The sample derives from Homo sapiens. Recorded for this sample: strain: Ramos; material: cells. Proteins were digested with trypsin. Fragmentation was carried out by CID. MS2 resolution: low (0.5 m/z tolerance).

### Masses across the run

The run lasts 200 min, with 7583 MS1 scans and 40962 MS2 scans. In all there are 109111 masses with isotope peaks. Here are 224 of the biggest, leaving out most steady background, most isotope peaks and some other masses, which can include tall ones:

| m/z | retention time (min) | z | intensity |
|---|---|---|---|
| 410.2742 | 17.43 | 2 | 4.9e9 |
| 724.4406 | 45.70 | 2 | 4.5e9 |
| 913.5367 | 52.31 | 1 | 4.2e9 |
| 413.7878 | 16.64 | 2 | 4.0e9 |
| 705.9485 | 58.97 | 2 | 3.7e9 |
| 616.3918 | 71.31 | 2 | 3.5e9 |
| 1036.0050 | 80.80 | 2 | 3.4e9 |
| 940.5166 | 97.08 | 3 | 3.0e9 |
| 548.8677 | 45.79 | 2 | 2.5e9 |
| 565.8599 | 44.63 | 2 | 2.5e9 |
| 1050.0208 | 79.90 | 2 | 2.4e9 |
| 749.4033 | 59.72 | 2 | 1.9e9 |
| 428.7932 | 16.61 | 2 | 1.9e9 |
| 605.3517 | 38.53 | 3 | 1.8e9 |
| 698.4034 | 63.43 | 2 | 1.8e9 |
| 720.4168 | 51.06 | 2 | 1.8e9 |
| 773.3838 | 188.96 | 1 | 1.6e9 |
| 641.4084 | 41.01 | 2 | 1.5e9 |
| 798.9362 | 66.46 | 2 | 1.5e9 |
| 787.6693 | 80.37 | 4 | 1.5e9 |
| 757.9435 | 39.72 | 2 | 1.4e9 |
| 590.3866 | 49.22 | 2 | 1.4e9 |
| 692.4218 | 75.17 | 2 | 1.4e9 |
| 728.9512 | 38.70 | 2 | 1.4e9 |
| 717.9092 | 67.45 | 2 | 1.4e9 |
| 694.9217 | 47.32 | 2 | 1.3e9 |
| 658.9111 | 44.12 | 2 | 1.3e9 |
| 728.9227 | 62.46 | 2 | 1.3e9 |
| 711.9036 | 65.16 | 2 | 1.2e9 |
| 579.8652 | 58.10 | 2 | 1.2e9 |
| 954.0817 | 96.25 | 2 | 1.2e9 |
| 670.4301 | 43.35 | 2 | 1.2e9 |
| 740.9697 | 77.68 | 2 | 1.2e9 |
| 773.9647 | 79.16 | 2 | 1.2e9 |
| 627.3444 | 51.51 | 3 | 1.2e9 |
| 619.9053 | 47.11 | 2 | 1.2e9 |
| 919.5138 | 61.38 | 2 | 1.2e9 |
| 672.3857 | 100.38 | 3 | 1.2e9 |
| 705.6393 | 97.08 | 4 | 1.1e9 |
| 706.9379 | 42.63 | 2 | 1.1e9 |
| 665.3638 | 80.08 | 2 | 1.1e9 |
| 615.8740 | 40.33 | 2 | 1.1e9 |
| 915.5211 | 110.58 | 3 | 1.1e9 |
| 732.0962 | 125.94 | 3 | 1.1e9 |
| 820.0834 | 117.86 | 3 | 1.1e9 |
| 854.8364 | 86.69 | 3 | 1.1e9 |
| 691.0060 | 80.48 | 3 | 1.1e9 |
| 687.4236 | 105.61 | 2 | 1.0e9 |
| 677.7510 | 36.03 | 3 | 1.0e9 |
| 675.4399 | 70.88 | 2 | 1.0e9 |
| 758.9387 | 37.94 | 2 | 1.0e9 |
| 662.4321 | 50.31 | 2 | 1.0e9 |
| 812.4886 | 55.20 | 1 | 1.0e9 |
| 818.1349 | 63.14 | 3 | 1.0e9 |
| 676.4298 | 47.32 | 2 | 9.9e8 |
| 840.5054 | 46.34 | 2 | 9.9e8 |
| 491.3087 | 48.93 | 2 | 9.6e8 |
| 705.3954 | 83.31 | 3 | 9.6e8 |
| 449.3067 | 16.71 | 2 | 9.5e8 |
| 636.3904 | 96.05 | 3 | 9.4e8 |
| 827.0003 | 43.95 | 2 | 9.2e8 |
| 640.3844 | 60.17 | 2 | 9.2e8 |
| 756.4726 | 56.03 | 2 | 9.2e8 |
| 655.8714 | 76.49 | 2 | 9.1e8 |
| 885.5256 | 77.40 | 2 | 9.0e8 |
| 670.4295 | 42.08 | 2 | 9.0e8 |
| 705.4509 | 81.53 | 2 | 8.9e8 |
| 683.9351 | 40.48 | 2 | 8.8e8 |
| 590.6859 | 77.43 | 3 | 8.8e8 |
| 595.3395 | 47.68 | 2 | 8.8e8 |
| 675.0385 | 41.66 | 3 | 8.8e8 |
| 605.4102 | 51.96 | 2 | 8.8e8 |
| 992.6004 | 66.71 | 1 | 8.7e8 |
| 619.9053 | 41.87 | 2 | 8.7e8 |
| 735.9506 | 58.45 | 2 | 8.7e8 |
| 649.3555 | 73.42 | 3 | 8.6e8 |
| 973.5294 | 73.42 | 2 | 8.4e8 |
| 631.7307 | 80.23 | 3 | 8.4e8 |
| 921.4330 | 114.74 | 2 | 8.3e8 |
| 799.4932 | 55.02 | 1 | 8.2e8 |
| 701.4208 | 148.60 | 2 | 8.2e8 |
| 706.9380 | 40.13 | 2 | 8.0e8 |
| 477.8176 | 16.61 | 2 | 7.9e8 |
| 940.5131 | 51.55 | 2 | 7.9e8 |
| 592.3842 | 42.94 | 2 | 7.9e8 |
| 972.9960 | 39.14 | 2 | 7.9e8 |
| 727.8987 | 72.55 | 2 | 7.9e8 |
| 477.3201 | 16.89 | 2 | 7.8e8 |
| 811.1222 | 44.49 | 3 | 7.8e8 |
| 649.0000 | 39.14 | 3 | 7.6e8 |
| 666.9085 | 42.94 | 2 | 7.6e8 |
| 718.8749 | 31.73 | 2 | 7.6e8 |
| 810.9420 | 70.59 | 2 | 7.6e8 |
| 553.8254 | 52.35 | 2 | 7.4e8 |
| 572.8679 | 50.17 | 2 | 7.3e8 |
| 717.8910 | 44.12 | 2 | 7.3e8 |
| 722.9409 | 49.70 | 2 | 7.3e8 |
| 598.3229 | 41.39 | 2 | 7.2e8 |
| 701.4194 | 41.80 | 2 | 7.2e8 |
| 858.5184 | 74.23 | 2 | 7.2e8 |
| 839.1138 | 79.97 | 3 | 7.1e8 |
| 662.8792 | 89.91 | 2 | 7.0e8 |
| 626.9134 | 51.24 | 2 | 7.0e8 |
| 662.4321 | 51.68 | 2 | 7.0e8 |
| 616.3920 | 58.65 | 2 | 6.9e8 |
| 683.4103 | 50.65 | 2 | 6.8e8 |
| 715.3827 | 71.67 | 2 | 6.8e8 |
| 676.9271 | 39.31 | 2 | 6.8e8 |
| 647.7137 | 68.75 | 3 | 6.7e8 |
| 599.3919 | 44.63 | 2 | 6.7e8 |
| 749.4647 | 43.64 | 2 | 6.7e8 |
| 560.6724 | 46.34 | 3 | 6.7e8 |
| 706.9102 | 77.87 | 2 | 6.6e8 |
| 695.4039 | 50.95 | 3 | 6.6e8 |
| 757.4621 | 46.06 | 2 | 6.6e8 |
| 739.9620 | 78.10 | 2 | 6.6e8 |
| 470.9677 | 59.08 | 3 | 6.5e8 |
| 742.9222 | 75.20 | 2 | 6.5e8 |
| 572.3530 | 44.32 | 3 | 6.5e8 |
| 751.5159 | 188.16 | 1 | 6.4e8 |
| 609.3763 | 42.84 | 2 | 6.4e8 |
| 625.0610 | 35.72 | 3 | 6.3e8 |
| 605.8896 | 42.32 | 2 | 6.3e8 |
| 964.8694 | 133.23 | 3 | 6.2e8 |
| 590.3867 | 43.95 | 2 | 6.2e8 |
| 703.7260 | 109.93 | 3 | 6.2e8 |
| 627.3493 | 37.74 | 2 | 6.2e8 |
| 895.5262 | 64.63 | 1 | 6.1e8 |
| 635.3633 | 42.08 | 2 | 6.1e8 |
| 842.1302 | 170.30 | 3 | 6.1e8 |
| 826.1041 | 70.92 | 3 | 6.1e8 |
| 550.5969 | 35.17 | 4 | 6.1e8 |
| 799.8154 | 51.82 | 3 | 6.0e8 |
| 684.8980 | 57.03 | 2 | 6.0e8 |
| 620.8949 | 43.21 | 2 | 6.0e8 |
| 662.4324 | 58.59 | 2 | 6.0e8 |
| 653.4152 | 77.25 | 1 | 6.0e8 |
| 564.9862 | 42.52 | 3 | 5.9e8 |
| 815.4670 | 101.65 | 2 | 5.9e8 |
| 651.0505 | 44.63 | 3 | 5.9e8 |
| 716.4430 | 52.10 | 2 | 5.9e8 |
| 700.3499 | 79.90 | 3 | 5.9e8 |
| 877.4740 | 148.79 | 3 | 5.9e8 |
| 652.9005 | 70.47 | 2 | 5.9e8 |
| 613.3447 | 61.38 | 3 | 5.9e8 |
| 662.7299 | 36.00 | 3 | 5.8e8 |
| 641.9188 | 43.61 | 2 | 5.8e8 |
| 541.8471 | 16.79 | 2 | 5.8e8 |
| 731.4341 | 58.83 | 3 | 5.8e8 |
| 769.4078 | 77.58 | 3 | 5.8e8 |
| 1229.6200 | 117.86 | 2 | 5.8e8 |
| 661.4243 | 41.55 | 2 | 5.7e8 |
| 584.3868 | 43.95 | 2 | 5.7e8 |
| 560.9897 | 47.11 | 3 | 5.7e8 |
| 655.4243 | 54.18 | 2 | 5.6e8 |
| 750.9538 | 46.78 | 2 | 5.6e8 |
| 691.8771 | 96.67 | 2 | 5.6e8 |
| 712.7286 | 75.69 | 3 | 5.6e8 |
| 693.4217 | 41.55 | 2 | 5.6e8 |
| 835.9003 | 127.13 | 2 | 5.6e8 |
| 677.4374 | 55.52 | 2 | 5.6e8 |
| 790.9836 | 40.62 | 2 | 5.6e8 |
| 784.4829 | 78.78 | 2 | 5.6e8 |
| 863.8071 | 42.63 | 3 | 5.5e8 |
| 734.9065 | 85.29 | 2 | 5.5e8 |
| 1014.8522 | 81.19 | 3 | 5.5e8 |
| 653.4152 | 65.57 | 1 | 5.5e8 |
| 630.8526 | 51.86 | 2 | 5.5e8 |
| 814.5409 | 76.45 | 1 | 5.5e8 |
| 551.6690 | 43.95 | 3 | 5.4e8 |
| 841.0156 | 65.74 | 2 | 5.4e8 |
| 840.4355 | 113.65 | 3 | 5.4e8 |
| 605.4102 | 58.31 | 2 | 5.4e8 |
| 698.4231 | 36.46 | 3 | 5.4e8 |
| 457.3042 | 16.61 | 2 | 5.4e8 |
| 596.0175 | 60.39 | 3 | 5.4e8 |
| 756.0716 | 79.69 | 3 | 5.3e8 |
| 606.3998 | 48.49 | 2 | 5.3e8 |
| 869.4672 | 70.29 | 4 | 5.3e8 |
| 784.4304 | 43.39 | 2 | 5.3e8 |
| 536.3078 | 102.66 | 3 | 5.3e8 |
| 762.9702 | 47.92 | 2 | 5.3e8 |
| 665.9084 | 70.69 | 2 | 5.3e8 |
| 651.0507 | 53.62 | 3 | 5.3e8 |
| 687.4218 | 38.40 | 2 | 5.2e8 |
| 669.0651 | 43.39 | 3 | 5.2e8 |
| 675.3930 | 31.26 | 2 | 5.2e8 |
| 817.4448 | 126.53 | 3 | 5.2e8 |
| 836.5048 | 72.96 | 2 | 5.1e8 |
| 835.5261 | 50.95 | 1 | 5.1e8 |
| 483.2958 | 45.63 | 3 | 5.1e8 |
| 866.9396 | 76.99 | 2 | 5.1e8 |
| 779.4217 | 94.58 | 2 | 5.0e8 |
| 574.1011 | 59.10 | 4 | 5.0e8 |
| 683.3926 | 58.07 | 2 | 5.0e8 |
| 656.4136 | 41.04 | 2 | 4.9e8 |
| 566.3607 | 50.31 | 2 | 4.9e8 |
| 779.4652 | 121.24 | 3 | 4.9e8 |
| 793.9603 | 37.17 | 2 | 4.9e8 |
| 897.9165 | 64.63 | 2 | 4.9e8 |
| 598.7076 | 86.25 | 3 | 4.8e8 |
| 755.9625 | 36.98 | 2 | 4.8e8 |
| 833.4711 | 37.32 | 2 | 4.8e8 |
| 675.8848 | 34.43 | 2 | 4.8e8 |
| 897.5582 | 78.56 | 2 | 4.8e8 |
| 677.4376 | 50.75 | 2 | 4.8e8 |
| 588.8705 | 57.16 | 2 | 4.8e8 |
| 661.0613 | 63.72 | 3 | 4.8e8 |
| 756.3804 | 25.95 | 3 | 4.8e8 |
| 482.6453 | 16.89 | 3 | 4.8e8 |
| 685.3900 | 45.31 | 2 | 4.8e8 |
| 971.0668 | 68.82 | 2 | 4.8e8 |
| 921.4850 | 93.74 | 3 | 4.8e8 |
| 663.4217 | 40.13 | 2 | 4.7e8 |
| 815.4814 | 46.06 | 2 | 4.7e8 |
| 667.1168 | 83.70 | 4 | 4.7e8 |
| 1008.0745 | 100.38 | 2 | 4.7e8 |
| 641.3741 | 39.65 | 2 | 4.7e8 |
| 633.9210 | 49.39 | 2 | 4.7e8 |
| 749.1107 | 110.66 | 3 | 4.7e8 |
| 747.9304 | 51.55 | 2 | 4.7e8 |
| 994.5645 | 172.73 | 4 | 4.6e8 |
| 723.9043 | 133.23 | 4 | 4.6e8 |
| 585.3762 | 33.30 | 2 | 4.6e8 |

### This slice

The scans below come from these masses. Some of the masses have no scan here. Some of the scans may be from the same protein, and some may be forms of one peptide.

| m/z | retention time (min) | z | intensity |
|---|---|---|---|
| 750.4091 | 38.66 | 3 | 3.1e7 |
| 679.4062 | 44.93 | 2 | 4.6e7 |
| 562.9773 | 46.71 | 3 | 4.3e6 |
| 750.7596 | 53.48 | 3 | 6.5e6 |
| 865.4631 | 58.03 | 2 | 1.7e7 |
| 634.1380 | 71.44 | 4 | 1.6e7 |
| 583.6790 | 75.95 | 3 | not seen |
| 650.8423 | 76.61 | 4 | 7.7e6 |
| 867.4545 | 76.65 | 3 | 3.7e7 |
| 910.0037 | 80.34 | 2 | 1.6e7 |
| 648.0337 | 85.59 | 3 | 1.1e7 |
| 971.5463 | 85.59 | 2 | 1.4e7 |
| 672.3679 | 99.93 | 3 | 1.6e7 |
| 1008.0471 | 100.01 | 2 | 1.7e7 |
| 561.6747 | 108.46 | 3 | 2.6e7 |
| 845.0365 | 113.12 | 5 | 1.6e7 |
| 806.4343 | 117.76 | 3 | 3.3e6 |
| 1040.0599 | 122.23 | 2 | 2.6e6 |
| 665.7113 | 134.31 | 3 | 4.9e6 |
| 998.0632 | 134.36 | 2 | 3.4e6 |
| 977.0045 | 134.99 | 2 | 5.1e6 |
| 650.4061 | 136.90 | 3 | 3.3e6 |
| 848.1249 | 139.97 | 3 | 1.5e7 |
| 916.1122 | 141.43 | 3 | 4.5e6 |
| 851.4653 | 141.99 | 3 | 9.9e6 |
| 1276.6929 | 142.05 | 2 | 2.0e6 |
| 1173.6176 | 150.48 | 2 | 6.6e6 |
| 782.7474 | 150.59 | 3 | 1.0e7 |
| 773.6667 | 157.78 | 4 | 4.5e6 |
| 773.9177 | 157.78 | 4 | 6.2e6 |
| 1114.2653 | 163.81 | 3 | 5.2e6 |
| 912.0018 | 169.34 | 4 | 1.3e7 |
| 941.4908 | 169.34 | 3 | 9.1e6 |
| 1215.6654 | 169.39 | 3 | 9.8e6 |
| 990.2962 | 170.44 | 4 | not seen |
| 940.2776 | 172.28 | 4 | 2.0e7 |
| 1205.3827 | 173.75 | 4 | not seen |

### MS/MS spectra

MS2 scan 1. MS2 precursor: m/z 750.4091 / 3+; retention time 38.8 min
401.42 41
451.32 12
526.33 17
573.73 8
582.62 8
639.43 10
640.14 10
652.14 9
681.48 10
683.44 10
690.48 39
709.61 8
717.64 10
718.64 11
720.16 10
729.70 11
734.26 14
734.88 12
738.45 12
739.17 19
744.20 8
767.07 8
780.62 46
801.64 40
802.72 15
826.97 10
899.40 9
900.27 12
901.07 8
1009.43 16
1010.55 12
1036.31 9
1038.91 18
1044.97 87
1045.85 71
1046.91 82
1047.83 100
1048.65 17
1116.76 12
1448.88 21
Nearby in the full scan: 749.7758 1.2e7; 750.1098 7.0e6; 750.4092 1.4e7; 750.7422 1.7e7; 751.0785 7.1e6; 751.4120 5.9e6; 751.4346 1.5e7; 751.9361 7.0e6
Matched peaks: y4++ = 401.42 | y8++ = 652.14 | b4 = 690.48 | y10++ = 780.62 | y4 = 801.64 | y4 13C = 802.72 | y12-H2O++ = 900.27 | y6 = 1116.76 | b10 = 1448.88
Sequences that fit:
- [TMTpro]-GAQEPC[Carbamidomethyl]SVWEPPK[TMTpro]R | 0.90

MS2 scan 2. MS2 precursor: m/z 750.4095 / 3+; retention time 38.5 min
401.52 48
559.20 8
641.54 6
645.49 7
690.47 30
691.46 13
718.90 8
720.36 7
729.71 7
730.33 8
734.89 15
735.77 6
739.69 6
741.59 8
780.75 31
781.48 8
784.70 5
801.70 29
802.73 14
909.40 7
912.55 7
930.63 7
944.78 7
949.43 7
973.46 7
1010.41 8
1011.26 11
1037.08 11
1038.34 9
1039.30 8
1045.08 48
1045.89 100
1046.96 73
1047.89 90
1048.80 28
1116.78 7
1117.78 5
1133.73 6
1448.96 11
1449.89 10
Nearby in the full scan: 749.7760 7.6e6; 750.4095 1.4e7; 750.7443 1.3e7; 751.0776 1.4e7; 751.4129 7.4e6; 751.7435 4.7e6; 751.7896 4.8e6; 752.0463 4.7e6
The same precursor as scan 1 and at about the same time. Shared peaks include scan 1's b4, b10, y4, y4++, y6 and y10++.
Matched peaks: y4++ = 401.52 | b4 = 690.47 | b4 13C = 691.46 | y10++ = 780.75 | y4-NH3 = 784.70 | y4 = 801.70 | y4 13C = 802.73 | y12++ = 909.40 | y5-H2O = 912.55 | y13++ = 944.78 | b13++ = 1038.34 | y6 = 1116.78 | y6 13C = 1117.78 | b8 = 1133.73 | b10 = 1448.96 | b10 13C = 1449.89
Sequences that fit:
- [TMTpro]-GAQEPC[Carbamidomethyl]SVWEPPK[TMTpro]R | 0.99

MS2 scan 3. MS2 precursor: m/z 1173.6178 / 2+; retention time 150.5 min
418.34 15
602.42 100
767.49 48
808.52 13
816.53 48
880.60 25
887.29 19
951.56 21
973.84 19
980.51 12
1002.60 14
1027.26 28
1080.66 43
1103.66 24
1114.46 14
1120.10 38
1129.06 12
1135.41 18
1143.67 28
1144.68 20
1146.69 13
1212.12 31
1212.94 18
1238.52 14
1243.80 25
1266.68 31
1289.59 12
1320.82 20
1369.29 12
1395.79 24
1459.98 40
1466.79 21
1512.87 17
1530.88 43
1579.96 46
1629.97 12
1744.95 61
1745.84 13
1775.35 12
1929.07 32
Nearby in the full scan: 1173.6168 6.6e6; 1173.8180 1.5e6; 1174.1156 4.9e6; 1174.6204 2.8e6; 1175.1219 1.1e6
Matched peaks: b1 = 418.34 | y6 = 602.42 | b4 = 767.49 | y8 = 816.53 | b5 = 880.60 | b6 = 951.56 | y10 = 1002.60 | b7 = 1080.66 | y11 = 1103.66 | b8 = 1243.80 | y12 = 1266.68 | y13 = 1395.79 | y14 = 1466.79 | b11-H2O = 1512.87 | b11 = 1530.88 | y15 = 1579.96 | b12 = 1629.97 | b13 = 1744.95 | b13 13C = 1745.84 | y18 = 1929.07
Sequences that fit:
- [TMTpro]-ISFDLAEYTADVDGVGTLR | 0.99

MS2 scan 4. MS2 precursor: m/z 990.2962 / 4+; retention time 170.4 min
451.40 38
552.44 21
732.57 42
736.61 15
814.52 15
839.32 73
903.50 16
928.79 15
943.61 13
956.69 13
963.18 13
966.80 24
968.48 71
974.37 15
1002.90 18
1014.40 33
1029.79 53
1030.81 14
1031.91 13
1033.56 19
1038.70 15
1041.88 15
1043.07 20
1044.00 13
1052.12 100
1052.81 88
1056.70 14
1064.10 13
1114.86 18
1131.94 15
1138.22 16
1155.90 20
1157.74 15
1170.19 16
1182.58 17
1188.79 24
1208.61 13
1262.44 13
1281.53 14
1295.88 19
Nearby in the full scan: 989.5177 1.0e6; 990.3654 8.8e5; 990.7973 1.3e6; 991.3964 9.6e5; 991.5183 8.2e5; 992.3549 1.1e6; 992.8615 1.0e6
Matched peaks: y1 = 451.40 | y2 = 552.44 | y4 = 814.52 | b11++ = 839.32 | y13++ = 928.79 | y5 = 943.61 | b14++ = 1002.90 | y6-H2O = 1038.70 | b15++ = 1052.12 | y6 = 1056.70 | y7 = 1155.90 | b19++ = 1281.53
Sequences that fit:
- [TMTpro]-GAPEAIAGLC[Carbamidomethyl]K[TMTpro]PETVPVDFQNVLEDFTK[TMTpro] | 0.90

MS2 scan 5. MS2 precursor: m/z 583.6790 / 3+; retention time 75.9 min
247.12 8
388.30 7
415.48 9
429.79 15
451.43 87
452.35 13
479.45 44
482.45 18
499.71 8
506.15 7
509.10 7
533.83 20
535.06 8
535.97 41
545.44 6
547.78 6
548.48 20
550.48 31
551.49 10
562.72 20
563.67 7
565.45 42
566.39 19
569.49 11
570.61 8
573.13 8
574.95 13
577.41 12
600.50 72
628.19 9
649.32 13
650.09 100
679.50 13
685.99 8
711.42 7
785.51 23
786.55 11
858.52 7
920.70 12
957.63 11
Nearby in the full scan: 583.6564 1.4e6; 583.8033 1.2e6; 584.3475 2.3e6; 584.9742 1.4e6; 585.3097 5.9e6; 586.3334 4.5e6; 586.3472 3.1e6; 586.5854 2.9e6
Matched peaks: b5++ = 429.79 | y1 = 451.43 | y1 13C = 452.35 | b6++ = 479.45 | b7++ = 535.97 | y2 = 550.48 | y2 13C = 551.49 | y7++ = 577.41 | b8++ = 600.50 | b9++ = 650.09 | y3 or y9++ = 679.50 | b5 = 858.52 | b6 = 957.63
Sequences that fit:
- [TMTpro]-SGM[Oxidation]YVVIEVK[TMTpro] | 0.99

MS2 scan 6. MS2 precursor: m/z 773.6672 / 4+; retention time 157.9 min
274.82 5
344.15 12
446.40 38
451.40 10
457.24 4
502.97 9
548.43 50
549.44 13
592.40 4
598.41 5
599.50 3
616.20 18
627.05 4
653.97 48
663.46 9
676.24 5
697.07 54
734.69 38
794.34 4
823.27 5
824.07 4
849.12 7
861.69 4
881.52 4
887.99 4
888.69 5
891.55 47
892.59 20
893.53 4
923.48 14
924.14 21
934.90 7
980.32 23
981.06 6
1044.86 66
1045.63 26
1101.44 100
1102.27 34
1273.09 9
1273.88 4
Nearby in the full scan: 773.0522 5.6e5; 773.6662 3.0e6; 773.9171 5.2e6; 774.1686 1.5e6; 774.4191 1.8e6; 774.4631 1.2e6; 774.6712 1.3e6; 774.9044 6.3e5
Matched peaks: y2++ = 274.82 | y5++ = 446.40 | y1 = 451.40 | y6++ = 502.97 | y2 = 548.43 | y2 13C = 549.44 | y3 = 663.46 | y4 = 794.34 | b12++ = 887.99 | y5 = 891.55 | y5 13C = 892.59 | b13++ = 923.48 | b14++ = 980.32 | b15++ = 1044.86 | b16++ = 1101.44 | b19++ = 1273.09
Sequences that fit:
- [TMTpro]-IREYFGEFGEIEAIELPMDPK[TMTpro] | 0.99

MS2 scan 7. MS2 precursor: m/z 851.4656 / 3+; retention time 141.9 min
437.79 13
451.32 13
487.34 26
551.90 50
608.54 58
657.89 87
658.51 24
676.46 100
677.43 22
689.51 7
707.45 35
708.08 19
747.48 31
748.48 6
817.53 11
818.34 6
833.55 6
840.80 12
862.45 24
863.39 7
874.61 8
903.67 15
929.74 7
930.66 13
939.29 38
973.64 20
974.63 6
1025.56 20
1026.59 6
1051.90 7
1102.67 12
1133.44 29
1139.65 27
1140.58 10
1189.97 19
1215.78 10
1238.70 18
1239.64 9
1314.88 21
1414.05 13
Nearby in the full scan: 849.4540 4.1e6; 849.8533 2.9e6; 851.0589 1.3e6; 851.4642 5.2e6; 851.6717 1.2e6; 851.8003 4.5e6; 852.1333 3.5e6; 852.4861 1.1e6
Matched peaks: b6++ = 437.79 | y3 = 451.32 | b7++ = 487.34 | b8++ = 551.90 | b9++ = 608.54 | b10++ = 657.89 | y5 = 676.46 | y5 13C = 677.43 | b4 = 689.51 | b11++ = 707.45 | y6 = 747.48 | y6 13C = 748.48 | b5 = 817.53 | b5 13C = 818.34 | y7 = 862.45 | y7 13C = 863.39 | b6 = 874.61 | b14++ = 903.67 | b15++ = 939.29 | b7 = 973.64 | b7 13C = 974.63 | y8 = 1025.56 | y8 13C = 1026.59 | b17++ = 1051.90 | b8 = 1102.67 | b18++ = 1133.44 | y9 = 1139.65 | y9 13C = 1140.58 | b19++ = 1189.97 | b9 = 1215.78 | y10 = 1238.70 | y10 13C = 1239.64 | b10 = 1314.88 | b11 = 1414.05
Sequences that fit:
- [TMTpro]-GIDVQGVELVVNYDAPQYLR | 0.99

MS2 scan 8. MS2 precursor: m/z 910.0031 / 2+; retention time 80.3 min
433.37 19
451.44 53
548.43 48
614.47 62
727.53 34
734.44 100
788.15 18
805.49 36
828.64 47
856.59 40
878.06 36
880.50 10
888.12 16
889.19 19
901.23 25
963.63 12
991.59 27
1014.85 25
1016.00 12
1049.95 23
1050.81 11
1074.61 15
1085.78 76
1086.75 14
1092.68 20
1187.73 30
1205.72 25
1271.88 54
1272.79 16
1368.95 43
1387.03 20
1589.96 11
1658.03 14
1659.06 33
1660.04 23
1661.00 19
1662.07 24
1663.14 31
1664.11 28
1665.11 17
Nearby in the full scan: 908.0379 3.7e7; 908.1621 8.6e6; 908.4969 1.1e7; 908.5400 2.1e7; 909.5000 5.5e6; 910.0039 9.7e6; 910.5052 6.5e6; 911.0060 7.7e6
Matched peaks: b1 = 433.37 | y1 = 451.44 | b2 = 548.43 | y2 = 614.47 | y3 = 727.53 | b4 = 734.44 | b5 = 805.49 | y4 = 828.64 | prec-H2O++ = 901.23 | a6 = 963.63 | b6 = 991.59 | y5 = 1014.85 | y5 13C = 1016.00 | b7-H2O = 1074.61 | y6 = 1085.78 | y6 13C = 1086.75 | b7 = 1092.68 | b8-H2O = 1187.73 | b8 = 1205.72 | y8 = 1271.88 | y8 13C = 1272.79 | y9 = 1387.03
Sequences that fit:
- [TMTpro]-QDADAWTLYK[TMTpro] | 0.99

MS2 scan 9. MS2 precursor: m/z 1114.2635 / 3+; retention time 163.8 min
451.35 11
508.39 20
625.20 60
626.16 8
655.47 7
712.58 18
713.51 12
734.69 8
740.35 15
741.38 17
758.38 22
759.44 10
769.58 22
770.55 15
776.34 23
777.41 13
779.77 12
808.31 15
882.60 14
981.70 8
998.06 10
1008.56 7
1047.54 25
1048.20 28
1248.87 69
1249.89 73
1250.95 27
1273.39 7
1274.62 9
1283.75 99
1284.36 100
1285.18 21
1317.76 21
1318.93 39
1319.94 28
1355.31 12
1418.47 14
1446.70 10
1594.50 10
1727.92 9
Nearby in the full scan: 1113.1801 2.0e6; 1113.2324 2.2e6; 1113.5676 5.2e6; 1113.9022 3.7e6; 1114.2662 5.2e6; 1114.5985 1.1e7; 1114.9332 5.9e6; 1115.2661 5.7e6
Matched peaks: y1 = 451.35 | y2 = 508.39 | y10++ = 625.20 | y3 = 655.47 | y4 = 712.58 | b9-H2O = 758.38 | b9-H2O 13C = 759.44 | y5 = 769.58 | b9 = 776.34 | b9 13C = 777.41 | y13++ = 779.77 | y14++ = 808.31 | y6 = 882.60 | y7 = 981.70 | y18++ = 1008.56 | y10 = 1248.87 | y25++ = 1318.93
Sequences that fit:
- STSASAEAAPDGPALEEAAGPLVPGLVLGGFGK[TMTpro] | 0.90

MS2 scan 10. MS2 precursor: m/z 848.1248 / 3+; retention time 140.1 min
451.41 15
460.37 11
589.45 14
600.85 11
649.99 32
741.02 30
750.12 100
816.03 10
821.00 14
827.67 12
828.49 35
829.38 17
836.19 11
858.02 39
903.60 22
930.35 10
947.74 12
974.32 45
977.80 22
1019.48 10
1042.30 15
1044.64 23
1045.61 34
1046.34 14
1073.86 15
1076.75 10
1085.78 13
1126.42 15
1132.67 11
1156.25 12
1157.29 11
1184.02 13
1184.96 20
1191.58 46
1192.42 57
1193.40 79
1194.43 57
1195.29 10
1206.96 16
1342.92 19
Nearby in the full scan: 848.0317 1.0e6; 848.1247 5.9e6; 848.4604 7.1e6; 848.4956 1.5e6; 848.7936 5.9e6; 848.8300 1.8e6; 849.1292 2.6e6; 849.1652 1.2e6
Matched peaks: y4 = 460.37 | y5 = 589.45 | b7++ = 600.85 | y13++ = 750.12 | b4 = 828.49 | b4 13C = 829.38 | y15++ = 858.02 | b14++ = 977.80 | y9 = 1019.48 | b15++ = 1042.30 | b6 = 1044.64 | y18++ = 1046.34 | b16-H2O++ = 1076.75 | b16++ = 1085.78 | b17-H2O++ = 1126.42 | y10 = 1132.67 | b18++ = 1184.96 | y12 = 1342.92
Sequences that fit:
- [TMTpro]-FNFDTDRPLLSTLEESVVR | 0.99

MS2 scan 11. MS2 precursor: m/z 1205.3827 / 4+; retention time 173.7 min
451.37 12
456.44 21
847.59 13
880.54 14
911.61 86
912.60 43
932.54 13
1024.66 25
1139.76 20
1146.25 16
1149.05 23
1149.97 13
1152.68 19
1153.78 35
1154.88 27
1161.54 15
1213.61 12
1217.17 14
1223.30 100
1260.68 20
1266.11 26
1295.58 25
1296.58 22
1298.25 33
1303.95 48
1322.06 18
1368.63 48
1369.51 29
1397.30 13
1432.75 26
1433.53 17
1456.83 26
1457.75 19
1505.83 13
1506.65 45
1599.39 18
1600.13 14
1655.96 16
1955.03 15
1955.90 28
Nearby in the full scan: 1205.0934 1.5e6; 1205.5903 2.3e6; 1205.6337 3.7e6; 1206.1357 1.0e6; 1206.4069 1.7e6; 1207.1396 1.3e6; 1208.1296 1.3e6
Matched peaks: y1 = 451.37 | y5++ = 456.44 | y5 = 911.61 | y5 13C = 912.60 | b15++ = 932.54 | y6 = 1024.66 | b16++ = 1149.05 | y24+++ = 1152.68 | y7 = 1153.78 | y7 13C = 1154.88 | b17++ = 1213.61 | b19++ = 1368.63 | b21++ = 1432.75 | b22++ = 1505.83 | y14 = 1955.90
Sequences that fit:
- [TMTpro]-VFVGGLSPDTSEEQIK[TMTpro]EYFGAFGEIENIELPM[Oxidation]DTK[TMTpro] | 0.90

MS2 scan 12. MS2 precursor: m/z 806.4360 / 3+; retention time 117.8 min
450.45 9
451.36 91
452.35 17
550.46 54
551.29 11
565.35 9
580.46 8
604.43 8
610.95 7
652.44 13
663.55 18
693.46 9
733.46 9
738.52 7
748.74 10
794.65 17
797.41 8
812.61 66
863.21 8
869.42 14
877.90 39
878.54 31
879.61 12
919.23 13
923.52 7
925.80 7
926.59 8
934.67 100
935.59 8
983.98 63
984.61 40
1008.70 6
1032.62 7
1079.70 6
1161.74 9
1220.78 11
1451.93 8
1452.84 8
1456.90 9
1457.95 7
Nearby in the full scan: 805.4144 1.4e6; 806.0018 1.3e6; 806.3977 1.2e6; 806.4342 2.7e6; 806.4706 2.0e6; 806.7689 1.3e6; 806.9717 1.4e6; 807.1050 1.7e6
Matched peaks: y1 = 451.36 | y2 = 550.46 | y2 13C = 551.29 | b2 = 565.35 | b8++ = 610.95 | b3 = 652.44 | y3 = 663.55 | y4 = 794.65 | b11++ = 812.61 | b12++ = 877.90 | b5 = 878.54 | b5 13C = 879.61 | y5 = 923.52 | b13++ = 934.67 | b14++ or y14++ = 983.98 | b8 = 1220.78
Sequences that fit:
- [TMTpro]-FLSPEENVC[Carbamidomethyl]NEMLVK[TMTpro] | 0.99

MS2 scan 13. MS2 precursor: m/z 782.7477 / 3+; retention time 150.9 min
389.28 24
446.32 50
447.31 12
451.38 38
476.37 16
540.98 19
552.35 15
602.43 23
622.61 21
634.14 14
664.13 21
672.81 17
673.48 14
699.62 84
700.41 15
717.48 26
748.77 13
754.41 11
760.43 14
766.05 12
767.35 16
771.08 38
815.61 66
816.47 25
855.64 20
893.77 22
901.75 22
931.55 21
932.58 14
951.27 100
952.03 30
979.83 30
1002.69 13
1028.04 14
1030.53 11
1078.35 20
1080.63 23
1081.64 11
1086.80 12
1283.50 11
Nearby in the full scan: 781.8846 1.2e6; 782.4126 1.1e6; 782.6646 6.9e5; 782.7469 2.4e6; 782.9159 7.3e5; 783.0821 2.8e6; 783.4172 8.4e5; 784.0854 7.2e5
Same neutral mass as scan 3, at another charge and at about the same time. Recurring here: that scan's b4, b7, y6, y8 and y10.
Matched peaks: y3 = 389.28 | y4 = 446.32 | y4 13C = 447.31 | b6++ = 476.37 | b7++ = 540.98 | y11++ = 552.35 | y6 = 602.43 | y12++ = 634.14 | b9-H2O++ = 664.13 | b9++ = 672.81 | b10-H2O++ = 699.62 | y7 = 717.48 | b11++ = 766.05 | b4 = 767.35 | b12++ = 815.61 | y8 = 816.47 | b14++ = 901.75 | y9 = 931.55 | y9 13C = 932.58 | b15++ = 951.27 | b16++ = 979.83 | y10 = 1002.69 | b7 = 1080.63 | b7 13C = 1081.64 | b18++ = 1086.80
Sequences that fit:
- [TMTpro]-ISFDLAEYTADVDGVGTLR | 0.99

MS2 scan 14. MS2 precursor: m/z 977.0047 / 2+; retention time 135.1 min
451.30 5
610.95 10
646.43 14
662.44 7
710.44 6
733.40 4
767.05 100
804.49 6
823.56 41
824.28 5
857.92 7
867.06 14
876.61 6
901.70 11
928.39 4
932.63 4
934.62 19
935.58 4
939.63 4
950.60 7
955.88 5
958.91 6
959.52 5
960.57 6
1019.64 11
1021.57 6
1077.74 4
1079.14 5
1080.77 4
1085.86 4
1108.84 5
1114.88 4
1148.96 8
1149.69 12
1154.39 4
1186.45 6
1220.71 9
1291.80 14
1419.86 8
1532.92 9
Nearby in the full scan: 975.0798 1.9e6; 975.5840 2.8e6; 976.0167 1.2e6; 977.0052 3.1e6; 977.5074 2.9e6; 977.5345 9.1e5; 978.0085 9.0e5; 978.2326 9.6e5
Matched peaks: no assignments
Sequences that fit: not identified

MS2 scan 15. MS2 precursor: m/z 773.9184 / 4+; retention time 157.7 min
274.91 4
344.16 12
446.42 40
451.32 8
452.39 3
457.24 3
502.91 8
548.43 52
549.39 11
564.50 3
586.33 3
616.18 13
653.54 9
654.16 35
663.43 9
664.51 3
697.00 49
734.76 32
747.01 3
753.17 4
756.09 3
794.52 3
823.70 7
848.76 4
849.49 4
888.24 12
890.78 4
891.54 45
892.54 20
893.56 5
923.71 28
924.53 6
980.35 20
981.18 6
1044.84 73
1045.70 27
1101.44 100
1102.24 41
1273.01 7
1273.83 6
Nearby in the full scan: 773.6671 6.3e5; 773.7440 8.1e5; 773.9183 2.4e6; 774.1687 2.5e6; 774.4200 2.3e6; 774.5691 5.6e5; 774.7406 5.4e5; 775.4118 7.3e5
Matched peaks: y2++ = 274.91 | y5++ = 446.42 | y1 = 451.32 | y1 13C = 452.39 | y6++ = 502.91 | y2 = 548.43 | y2 13C = 549.39 | y3 = 663.43 | y3 13C = 664.51 | y4 = 794.52 | b11++ = 823.70 | b4-NH3 = 849.49 | b12++ = 888.24 | y5 = 891.54 | y5 13C = 892.54 | b13++ = 923.71 | b14++ = 980.35 | b15++ = 1044.84 | b16++ = 1101.44 | b19++ = 1273.01
Sequences that fit:
- [TMTpro]-IREYFGEFGEIEAIELPMDPK[TMTpro] with an M+1 precursor | 0.99

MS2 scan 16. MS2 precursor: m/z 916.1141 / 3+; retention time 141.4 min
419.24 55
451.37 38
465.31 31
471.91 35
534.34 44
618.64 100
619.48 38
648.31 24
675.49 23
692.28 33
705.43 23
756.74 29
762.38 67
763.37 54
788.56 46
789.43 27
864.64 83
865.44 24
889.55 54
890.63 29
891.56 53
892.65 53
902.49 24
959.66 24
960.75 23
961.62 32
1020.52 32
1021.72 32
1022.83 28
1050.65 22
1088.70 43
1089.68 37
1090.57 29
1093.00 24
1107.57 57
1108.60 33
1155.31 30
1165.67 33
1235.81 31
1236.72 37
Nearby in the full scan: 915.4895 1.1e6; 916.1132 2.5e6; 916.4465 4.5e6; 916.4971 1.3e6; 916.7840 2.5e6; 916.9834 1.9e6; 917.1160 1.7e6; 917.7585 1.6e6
Matched peaks: y3 = 419.24 | b1 = 465.31 | y4 = 534.34 | y11++ = 618.64 | y5 = 648.31 | b3 = 675.49 | y6 = 705.43 | b10++ or y13++ = 756.74 | y7 = 762.38 | b4 = 788.56 | b4 13C = 789.43 | b5 = 889.55 | b5 13C = 890.63 | y8 = 891.56 | y9 = 1020.52 | b15++ = 1021.72 | b7 = 1088.70 | b7 13C = 1089.68 | y19++ = 1093.00 | y10 = 1107.57 | y10 13C = 1108.60 | b8 = 1235.81
Sequences that fit:
- [TMTpro]-C[Carbamidomethyl]PLLTAQFFEQSEEGGNDPFR | 0.99

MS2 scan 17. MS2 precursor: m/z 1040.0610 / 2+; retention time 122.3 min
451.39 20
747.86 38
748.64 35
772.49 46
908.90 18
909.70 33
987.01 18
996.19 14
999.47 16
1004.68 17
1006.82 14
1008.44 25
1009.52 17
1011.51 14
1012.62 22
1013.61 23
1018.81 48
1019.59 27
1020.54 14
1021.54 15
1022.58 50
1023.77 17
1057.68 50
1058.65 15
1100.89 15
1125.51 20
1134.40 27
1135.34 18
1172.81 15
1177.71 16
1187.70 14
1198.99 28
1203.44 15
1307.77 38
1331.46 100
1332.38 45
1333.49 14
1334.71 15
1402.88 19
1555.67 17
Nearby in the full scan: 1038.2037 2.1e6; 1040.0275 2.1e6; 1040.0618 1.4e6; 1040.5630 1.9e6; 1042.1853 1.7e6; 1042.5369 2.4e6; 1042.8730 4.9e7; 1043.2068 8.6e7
Matched peaks: y6 = 772.49 | b7-H2O = 1004.68 | b7 = 1022.58 | b7 13C = 1023.77 | y9 = 1057.68 | y9 13C = 1058.65 | y10 = 1172.81 | b10 = 1307.77 | y12 or b11-H2O = 1402.88
Sequences that fit:
- [TMTpro]-TGTLTEDGLDLWGIQR | 0.90

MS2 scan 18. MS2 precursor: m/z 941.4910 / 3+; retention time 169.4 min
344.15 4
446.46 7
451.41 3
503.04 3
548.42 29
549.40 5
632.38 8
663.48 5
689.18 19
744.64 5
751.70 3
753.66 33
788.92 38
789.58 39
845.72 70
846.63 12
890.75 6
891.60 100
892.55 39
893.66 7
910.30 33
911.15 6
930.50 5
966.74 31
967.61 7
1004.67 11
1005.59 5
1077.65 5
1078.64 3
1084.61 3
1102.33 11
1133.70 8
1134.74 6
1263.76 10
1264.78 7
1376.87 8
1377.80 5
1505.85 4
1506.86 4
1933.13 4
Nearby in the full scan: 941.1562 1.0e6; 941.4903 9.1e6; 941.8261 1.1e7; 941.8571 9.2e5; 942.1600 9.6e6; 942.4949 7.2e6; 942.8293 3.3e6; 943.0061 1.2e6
Relative to scan 6, the neutral mass is about 269.19 Da lighter. Shared peaks include that scan's y1, y2, y3, y5, y5++ and y6++. Shifted by that mass, divided by the ion's charge: that scan's b12++ to 753.66 (b10++ here), b13++ to 788.92 (b11++ here), b14++ to 845.72 (b12++ here), b15++ to 910.30 (b13++ here), b16++ to 966.74 (b14++ here).
Matched peaks: y5++ = 446.46 | y1 = 451.41 | y6++ = 503.04 | y2 = 548.42 | y2 13C = 549.40 | b8++ = 632.38 | y3 = 663.48 | b9++ = 689.18 | b10++ = 753.66 | b11++ = 788.92 | b12++ = 845.72 | y5 = 891.60 | y5 13C = 892.55 | b13++ = 910.30 | b5 = 930.50 | b14++ = 966.74 | y6 = 1004.67 | y6 13C = 1005.59 | b6 = 1077.65 | b6 13C = 1078.64 | y7 = 1133.70 | b8 = 1263.76 | b8 13C = 1264.78 | b9 = 1376.87 | b9 13C = 1377.80 | b10 = 1505.85 | b10 13C = 1506.86
Sequences that fit:
- [TMTpro]-EYFGEFGEIEAIELPMDPK[TMTpro] | 0.99

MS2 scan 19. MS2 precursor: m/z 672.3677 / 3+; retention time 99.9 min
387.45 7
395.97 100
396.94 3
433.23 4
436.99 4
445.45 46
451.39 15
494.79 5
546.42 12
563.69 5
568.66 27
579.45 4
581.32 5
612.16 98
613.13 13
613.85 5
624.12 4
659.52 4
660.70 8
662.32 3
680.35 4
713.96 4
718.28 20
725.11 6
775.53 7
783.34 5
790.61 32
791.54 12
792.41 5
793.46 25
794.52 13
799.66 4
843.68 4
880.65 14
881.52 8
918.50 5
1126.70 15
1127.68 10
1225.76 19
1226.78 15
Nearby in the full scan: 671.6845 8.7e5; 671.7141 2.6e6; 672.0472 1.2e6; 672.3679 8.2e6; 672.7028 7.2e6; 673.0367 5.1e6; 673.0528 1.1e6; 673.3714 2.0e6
Matched peaks: y4++ = 395.97 | y5++ = 445.45 | y1 = 451.39 | y7++ = 568.66 | y2 = 579.45 | b5 = 581.32 | y8++ = 612.16 | y9-H2O++ = 659.52 | b6 = 680.35 | y10++ = 718.28 | b7-H2O = 775.53 | y4 = 790.61 | y4 13C = 791.54 | b7 = 793.46 | b7 13C = 794.52 | y11++ = 799.66 | b8 = 880.65 | b8 13C = 881.52 | b10 = 1126.70 | b10 13C = 1127.68 | b11 = 1225.76 | b11 13C = 1226.78
Sequences that fit:
- SDQSYVISFVVPNQK[TMTpro] | 0.99

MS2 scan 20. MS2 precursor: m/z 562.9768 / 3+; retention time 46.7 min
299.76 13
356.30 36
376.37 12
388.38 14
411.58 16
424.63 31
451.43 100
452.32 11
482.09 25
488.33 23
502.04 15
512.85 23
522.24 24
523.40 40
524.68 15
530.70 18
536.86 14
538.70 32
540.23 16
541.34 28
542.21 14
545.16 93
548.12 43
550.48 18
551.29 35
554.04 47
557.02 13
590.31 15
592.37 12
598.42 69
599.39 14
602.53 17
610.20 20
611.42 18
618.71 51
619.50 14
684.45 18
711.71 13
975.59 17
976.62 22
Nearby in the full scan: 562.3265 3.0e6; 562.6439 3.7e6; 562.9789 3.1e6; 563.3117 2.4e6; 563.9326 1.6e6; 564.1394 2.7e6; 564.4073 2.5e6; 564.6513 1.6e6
Matched peaks: no assignments
Sequences that fit: unknown

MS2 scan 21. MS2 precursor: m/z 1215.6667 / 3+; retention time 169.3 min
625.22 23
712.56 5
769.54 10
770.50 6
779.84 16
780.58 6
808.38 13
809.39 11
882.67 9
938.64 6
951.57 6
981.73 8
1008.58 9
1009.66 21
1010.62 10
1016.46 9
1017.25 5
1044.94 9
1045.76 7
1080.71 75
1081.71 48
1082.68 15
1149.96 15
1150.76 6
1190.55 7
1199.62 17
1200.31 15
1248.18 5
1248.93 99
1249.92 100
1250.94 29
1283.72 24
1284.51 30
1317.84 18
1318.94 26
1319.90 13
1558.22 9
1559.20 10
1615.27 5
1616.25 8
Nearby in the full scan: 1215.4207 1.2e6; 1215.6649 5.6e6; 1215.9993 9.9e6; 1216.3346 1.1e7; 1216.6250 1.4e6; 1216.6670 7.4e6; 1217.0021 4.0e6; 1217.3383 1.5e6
Compared with scan 9, the neutral mass is about 304.21 Da heavier. Shared peaks include that scan's y5, y6, y7, y10, y10++, y13++, y14++ and y25++. Shifted by that mass: scan 9's b9 to 1080.71.
Matched peaks: y10++ = 625.22 | y4 = 712.56 | y5 = 769.54 | y5 13C = 770.50 | y13++ = 779.84 | y14++ = 808.38 | y6 = 882.67 | b7 = 938.64 | y7 = 981.73 | b8 = 1009.66 | b8 13C = 1010.62 | b19++ = 1016.46 | b20++ = 1044.94 | b9 = 1080.71 | b9 13C = 1081.71 | b22++ = 1149.96 | y10 = 1248.93 | y25++ = 1318.94 | y13 = 1558.22 | y13 13C = 1559.20 | y14 = 1615.27
Sequences that fit:
- [TMTpro]-STSASAEAAPDGPALEEAAGPLVPGLVLGGFGK[TMTpro] | 0.90

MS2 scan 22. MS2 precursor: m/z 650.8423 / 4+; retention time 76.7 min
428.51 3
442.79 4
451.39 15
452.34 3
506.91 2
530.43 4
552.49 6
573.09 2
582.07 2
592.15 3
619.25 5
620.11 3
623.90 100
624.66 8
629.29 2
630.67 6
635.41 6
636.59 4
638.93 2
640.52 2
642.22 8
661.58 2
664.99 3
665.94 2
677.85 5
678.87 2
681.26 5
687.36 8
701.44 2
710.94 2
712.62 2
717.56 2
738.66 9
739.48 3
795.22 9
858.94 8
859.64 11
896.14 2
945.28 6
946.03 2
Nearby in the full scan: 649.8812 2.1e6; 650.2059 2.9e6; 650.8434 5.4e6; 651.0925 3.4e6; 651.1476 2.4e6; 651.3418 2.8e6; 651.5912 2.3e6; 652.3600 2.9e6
Matched peaks: y1 = 451.39 | y1 13C = 452.34 | y2 = 552.49 | b8++ = 664.99 | b9++ = 738.66 | b10++ = 795.22 | y12++ or b11++ = 858.94
Sequences that fit:
- [TMTpro]-YYRPTEVDFLQGDC[Carbamidomethyl]TK[TMTpro] | 0.99

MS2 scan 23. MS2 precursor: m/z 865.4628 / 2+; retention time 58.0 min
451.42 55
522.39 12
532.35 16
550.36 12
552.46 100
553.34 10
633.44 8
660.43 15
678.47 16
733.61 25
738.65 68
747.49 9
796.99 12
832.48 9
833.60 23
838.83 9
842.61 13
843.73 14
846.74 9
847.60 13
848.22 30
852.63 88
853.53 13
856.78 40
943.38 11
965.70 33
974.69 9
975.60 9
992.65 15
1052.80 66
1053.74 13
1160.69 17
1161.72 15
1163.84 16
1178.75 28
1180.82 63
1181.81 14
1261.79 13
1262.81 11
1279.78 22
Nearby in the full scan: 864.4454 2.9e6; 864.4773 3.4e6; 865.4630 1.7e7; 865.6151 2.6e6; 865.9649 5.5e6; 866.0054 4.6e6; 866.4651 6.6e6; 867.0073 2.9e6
Matched peaks: y1 or b4 = 451.42 | a5 = 522.39 | b5-H2O = 532.35 | b5 = 550.36 | y2 = 552.46 | y2 13C = 553.34 | b6-H2O = 660.43 | b6 = 678.47 | y10++ = 733.61 | y3 = 738.65 | b7-H2O = 747.49 | y4 = 852.63 | y4 13C = 853.53 | prec-H2O++ = 856.78 | y5 = 965.70 | b9-H2O = 974.69 | b9-NH3 = 975.60 | b9 = 992.65 | y6 = 1052.80 | y6 13C = 1053.74 | b10-H2O = 1160.69 | y7-NH3 = 1163.84 | b10 = 1178.75 | y7 = 1180.82 | y7 13C = 1181.81 | b11-H2O or y8-H2O = 1261.79 | b11 = 1279.78
Sequences that fit:
- YTEGVQSLNWTK[TMTpro] | 0.99

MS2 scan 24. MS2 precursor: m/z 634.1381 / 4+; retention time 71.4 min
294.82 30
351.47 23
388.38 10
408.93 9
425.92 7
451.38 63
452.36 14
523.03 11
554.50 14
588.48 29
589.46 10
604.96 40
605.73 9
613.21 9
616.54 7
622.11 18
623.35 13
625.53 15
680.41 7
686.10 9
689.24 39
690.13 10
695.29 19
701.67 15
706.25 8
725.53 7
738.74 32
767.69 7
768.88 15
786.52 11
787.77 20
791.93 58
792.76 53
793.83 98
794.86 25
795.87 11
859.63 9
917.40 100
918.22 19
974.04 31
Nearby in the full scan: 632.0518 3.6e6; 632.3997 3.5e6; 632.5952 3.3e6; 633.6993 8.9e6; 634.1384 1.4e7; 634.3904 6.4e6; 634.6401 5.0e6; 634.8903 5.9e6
Matched peaks: y2++ = 294.82 | y3++ = 351.47 | y4++ = 408.93 | b2++ = 425.92 | y1 = 451.38 | y1 13C = 452.36 | b4++ = 554.50 | y2 = 588.48 | y2 13C = 589.46 | b5++ = 604.96 | b7++ = 689.24 | b13+++ = 695.29 | y3 = 701.67 | y13+++ = 706.25 | b8++ = 738.74 | b10++ = 859.63 | b11++ = 917.40 | b12++ = 974.04
Sequences that fit:
- [TMTpro]-LK[TMTpro]QETPAVLEDLHK[TMTpro] | 0.99

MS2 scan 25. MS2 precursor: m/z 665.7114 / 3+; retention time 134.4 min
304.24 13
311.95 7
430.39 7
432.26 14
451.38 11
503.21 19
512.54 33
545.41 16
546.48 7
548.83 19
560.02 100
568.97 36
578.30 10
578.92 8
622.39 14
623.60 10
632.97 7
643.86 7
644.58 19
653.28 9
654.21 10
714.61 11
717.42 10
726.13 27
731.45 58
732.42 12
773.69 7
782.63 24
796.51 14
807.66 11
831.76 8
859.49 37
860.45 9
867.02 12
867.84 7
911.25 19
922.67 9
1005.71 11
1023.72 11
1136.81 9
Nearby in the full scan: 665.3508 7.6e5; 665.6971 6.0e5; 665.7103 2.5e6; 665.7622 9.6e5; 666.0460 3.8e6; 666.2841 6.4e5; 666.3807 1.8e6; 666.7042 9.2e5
Matched peaks: y2 = 304.24 | y7++ = 430.39 | y3 = 432.26 | b6++ = 512.54 | y4 = 545.41 | y4 13C = 546.48 | b7-H2O++ = 560.02 | b7++ = 568.97 | b8++ = 632.97 | b3 = 644.58 | b10++ = 726.13 | y6 = 731.45 | y6 13C = 732.42 | b11-H2O++ = 773.69 | b11++ = 782.63 | b4 = 807.66 | y7 = 859.49 | y7 13C = 860.45 | b13++ = 911.25 | b5 = 922.67 | b6-H2O = 1005.71 | b6 = 1023.72 | b7 = 1136.81
Sequences that fit:
- [TMTpro]-LLLYDTLQGELQER | 0.99

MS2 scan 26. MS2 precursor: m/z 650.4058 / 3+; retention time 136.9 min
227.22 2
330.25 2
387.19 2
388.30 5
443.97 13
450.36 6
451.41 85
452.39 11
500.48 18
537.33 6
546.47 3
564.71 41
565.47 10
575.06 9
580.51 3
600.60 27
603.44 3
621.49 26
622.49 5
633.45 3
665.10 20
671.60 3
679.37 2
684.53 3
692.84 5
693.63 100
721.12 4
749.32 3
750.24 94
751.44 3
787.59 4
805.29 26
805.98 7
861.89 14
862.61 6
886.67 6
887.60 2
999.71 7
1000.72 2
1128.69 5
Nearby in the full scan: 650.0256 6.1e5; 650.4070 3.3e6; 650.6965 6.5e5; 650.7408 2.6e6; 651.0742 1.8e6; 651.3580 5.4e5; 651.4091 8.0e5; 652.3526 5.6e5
Matched peaks: b5++ = 443.97 | y1 = 451.41 | y1 13C = 452.39 | b6++ = 500.48 | b7++ or y2 = 564.71 | b8++ = 600.60 | y3-H2O = 603.44 | y3 = 621.49 | y3 13C = 622.49 | b9++ = 665.10 | b10-H2O++ = 684.53 | b10++ = 693.63 | b11++ = 750.24 | b4 = 787.59 | b5 = 886.67 | b5 13C = 887.60 | b6 = 999.71 | b6 13C = 1000.72 | b7 = 1128.69
Sequences that fit:
- [TMTpro]-QILQVIEAEGLK[TMTpro] | 0.99

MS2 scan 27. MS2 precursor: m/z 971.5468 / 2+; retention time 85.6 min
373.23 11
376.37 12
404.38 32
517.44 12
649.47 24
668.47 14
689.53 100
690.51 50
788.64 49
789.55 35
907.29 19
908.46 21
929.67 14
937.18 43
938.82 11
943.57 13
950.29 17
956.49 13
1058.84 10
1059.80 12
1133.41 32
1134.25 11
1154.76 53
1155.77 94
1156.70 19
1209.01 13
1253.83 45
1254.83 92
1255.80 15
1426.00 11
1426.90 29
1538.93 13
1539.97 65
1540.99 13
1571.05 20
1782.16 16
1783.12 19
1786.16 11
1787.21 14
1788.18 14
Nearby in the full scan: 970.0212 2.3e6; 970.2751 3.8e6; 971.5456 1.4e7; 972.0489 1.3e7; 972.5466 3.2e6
Matched peaks: y3 = 373.23 | a1 = 376.37 | b1 = 404.38 | b2 = 517.44 | y6 = 668.47 | b4 = 689.53 | b4 13C = 690.51 | b5 = 788.64 | y8 = 929.67 | y11 = 1154.76 | b9-H2O = 1155.77 | b9-H2O 13C = 1156.70 | y12 = 1253.83 | y14 = 1426.00 | y15 = 1538.93
Sequences that fit:
- [TMTpro]-VLGDVPGAC[Carbamidomethyl]TPVVPTR | 0.90

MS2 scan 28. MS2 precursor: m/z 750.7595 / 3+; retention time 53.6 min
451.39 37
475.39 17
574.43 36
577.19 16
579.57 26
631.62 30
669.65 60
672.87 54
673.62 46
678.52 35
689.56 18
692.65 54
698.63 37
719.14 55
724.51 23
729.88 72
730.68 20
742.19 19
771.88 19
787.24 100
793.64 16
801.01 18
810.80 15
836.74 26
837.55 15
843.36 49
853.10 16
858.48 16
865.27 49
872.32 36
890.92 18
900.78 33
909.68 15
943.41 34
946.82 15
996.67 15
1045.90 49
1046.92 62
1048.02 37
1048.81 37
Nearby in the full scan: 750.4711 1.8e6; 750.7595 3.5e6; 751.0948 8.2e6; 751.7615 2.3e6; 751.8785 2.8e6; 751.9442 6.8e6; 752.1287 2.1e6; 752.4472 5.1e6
Matched peaks: y1 = 451.39 | b2 = 574.43 | y2 = 579.57 | b9++ = 672.87 | y3 = 678.52 | b10++ = 729.88 | b11++ = 787.24 | y4 = 793.64 | b12++ = 836.74 | b13++ = 900.78
Sequences that fit:
- [TMTpro]-LRVPGC[Carbamidomethyl]NQDLDVQK[TMTpro] | 0.65

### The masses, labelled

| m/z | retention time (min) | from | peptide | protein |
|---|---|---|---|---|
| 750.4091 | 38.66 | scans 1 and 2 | [TMTpro]-GAQEPC[Carbamidomethyl]SVWEPPK[TMTpro]R | ACD |
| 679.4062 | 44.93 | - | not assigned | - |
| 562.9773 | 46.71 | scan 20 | not assigned | - |
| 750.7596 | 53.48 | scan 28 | [TMTpro]-LRVPGC[Carbamidomethyl]NQDLDVQK[TMTpro] (uncertain) | ACD, if the peptide is right |
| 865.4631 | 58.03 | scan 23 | YTEGVQSLNWTK[TMTpro] | SUPT16H |
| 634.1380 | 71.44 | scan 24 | [TMTpro]-LK[TMTpro]QETPAVLEDLHK[TMTpro] | ATP13A3 |
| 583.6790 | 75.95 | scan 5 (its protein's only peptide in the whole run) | [TMTpro]-SGM[Oxidation]YVVIEVK[TMTpro] | GGCT (rests on one peptide) |
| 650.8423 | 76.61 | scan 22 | [TMTpro]-YYRPTEVDFLQGDC[Carbamidomethyl]TK[TMTpro] | GMDS |
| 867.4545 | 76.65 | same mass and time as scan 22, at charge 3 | [TMTpro]-YYRPTEVDFLQGDC[Carbamidomethyl]TK[TMTpro] | GMDS |
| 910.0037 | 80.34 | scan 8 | [TMTpro]-QDADAWTLYK[TMTpro] | SMG5 |
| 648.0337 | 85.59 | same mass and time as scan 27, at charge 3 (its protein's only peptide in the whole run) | [TMTpro]-VLGDVPGAC[Carbamidomethyl]TPVVPTR | ZNHIT2 (rests on one peptide) |
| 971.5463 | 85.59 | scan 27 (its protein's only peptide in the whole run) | [TMTpro]-VLGDVPGAC[Carbamidomethyl]TPVVPTR | ZNHIT2 (rests on one peptide) |
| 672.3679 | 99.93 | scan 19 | SDQSYVISFVVPNQK[TMTpro] | ACSL4 |
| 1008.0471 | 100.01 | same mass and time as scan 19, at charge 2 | SDQSYVISFVVPNQK[TMTpro] | ACSL4 |
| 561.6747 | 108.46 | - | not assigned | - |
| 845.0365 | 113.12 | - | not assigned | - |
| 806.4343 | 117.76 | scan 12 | [TMTpro]-FLSPEENVC[Carbamidomethyl]NEMLVK[TMTpro] | ATP13A3 |
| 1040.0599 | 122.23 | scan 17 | [TMTpro]-TGTLTEDGLDLWGIQR | ATP13A3 |
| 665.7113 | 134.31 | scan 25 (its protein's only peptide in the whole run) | [TMTpro]-LLLYDTLQGELQER | BRMS1 (rests on one peptide) |
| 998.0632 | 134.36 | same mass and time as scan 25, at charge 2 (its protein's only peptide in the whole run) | [TMTpro]-LLLYDTLQGELQER | BRMS1 (rests on one peptide) |
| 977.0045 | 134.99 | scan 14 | not assigned | - |
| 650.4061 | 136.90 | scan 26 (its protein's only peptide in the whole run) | [TMTpro]-QILQVIEAEGLK[TMTpro] | ASXL1 (rests on one peptide) |
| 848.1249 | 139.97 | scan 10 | [TMTpro]-FNFDTDRPLLSTLEESVVR | SMG5 |
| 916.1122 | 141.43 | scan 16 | [TMTpro]-C[Carbamidomethyl]PLLTAQFFEQSEEGGNDPFR | GLMN |
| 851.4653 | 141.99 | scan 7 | [TMTpro]-GIDVQGVELVVNYDAPQYLR | DDX51 |
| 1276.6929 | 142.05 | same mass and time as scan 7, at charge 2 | [TMTpro]-GIDVQGVELVVNYDAPQYLR | DDX51 |
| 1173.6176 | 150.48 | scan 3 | [TMTpro]-ISFDLAEYTADVDGVGTLR | GMDS |
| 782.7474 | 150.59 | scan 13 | [TMTpro]-ISFDLAEYTADVDGVGTLR | GMDS |
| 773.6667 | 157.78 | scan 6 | [TMTpro]-IREYFGEFGEIEAIELPMDPK[TMTpro] | HNRNPAB (or a close relative) |
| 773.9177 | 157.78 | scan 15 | [TMTpro]-IREYFGEFGEIEAIELPMDPK[TMTpro] with an M+1 precursor | HNRNPAB (or a close relative) |
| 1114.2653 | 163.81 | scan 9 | STSASAEAAPDGPALEEAAGPLVPGLVLGGFGK[TMTpro] | DDX51 |
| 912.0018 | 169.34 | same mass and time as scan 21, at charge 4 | [TMTpro]-STSASAEAAPDGPALEEAAGPLVPGLVLGGFGK[TMTpro] | DDX51 |
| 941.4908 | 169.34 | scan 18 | [TMTpro]-EYFGEFGEIEAIELPMDPK[TMTpro] | HNRNPAB (or a close relative) |
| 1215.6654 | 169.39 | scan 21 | [TMTpro]-STSASAEAAPDGPALEEAAGPLVPGLVLGGFGK[TMTpro] | DDX51 |
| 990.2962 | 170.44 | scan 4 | [TMTpro]-GAPEAIAGLC[Carbamidomethyl]K[TMTpro]PETVPVDFQNVLEDFTK[TMTpro] | ATP13A3 |
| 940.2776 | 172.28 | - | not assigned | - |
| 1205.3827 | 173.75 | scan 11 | [TMTpro]-VFVGGLSPDTSEEQIK[TMTpro]EYFGAFGEIENIELPM[Oxidation]DTK[TMTpro] | HNRNPDL |

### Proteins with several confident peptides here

- Scans 3, 13 and 22: 2 peptides of GDP-mannose 4,6 dehydratase (GMDS, O60547). These scans cover residues 116-134 and 323-338 of its 372 residues.
- Scans 4, 12, 17 and 24: 4 peptides of Polyamine-transporting ATPase 13A3 (ATP13A3, Q9H7F0). These scans cover residues 500-515, 521-535, 653-680 and 726-739 of its 1226 residues.
- Scans 6, 15 and 18: 2 peptides of Isoform 2 of Heterogeneous nuclear ribonucleoprotein A/B (HNRNPAB, Q99729-2). These scans cover residues 170-190 of its 332 residues. Each could also come from a close relative.
- Scans 7, 9 and 21: 2 peptides of ATP-dependent RNA helicase DDX51 (DDX51, Q8N8A6). These scans cover residues 136-168 and 568-587 of its 666 residues.
- Scans 8 and 10: 2 peptides of Nonsense-mediated mRNA decay factor SMG5 (SMG5, Q9UPR3). These scans cover residues 747-765 and 938-947 of its 1016 residues.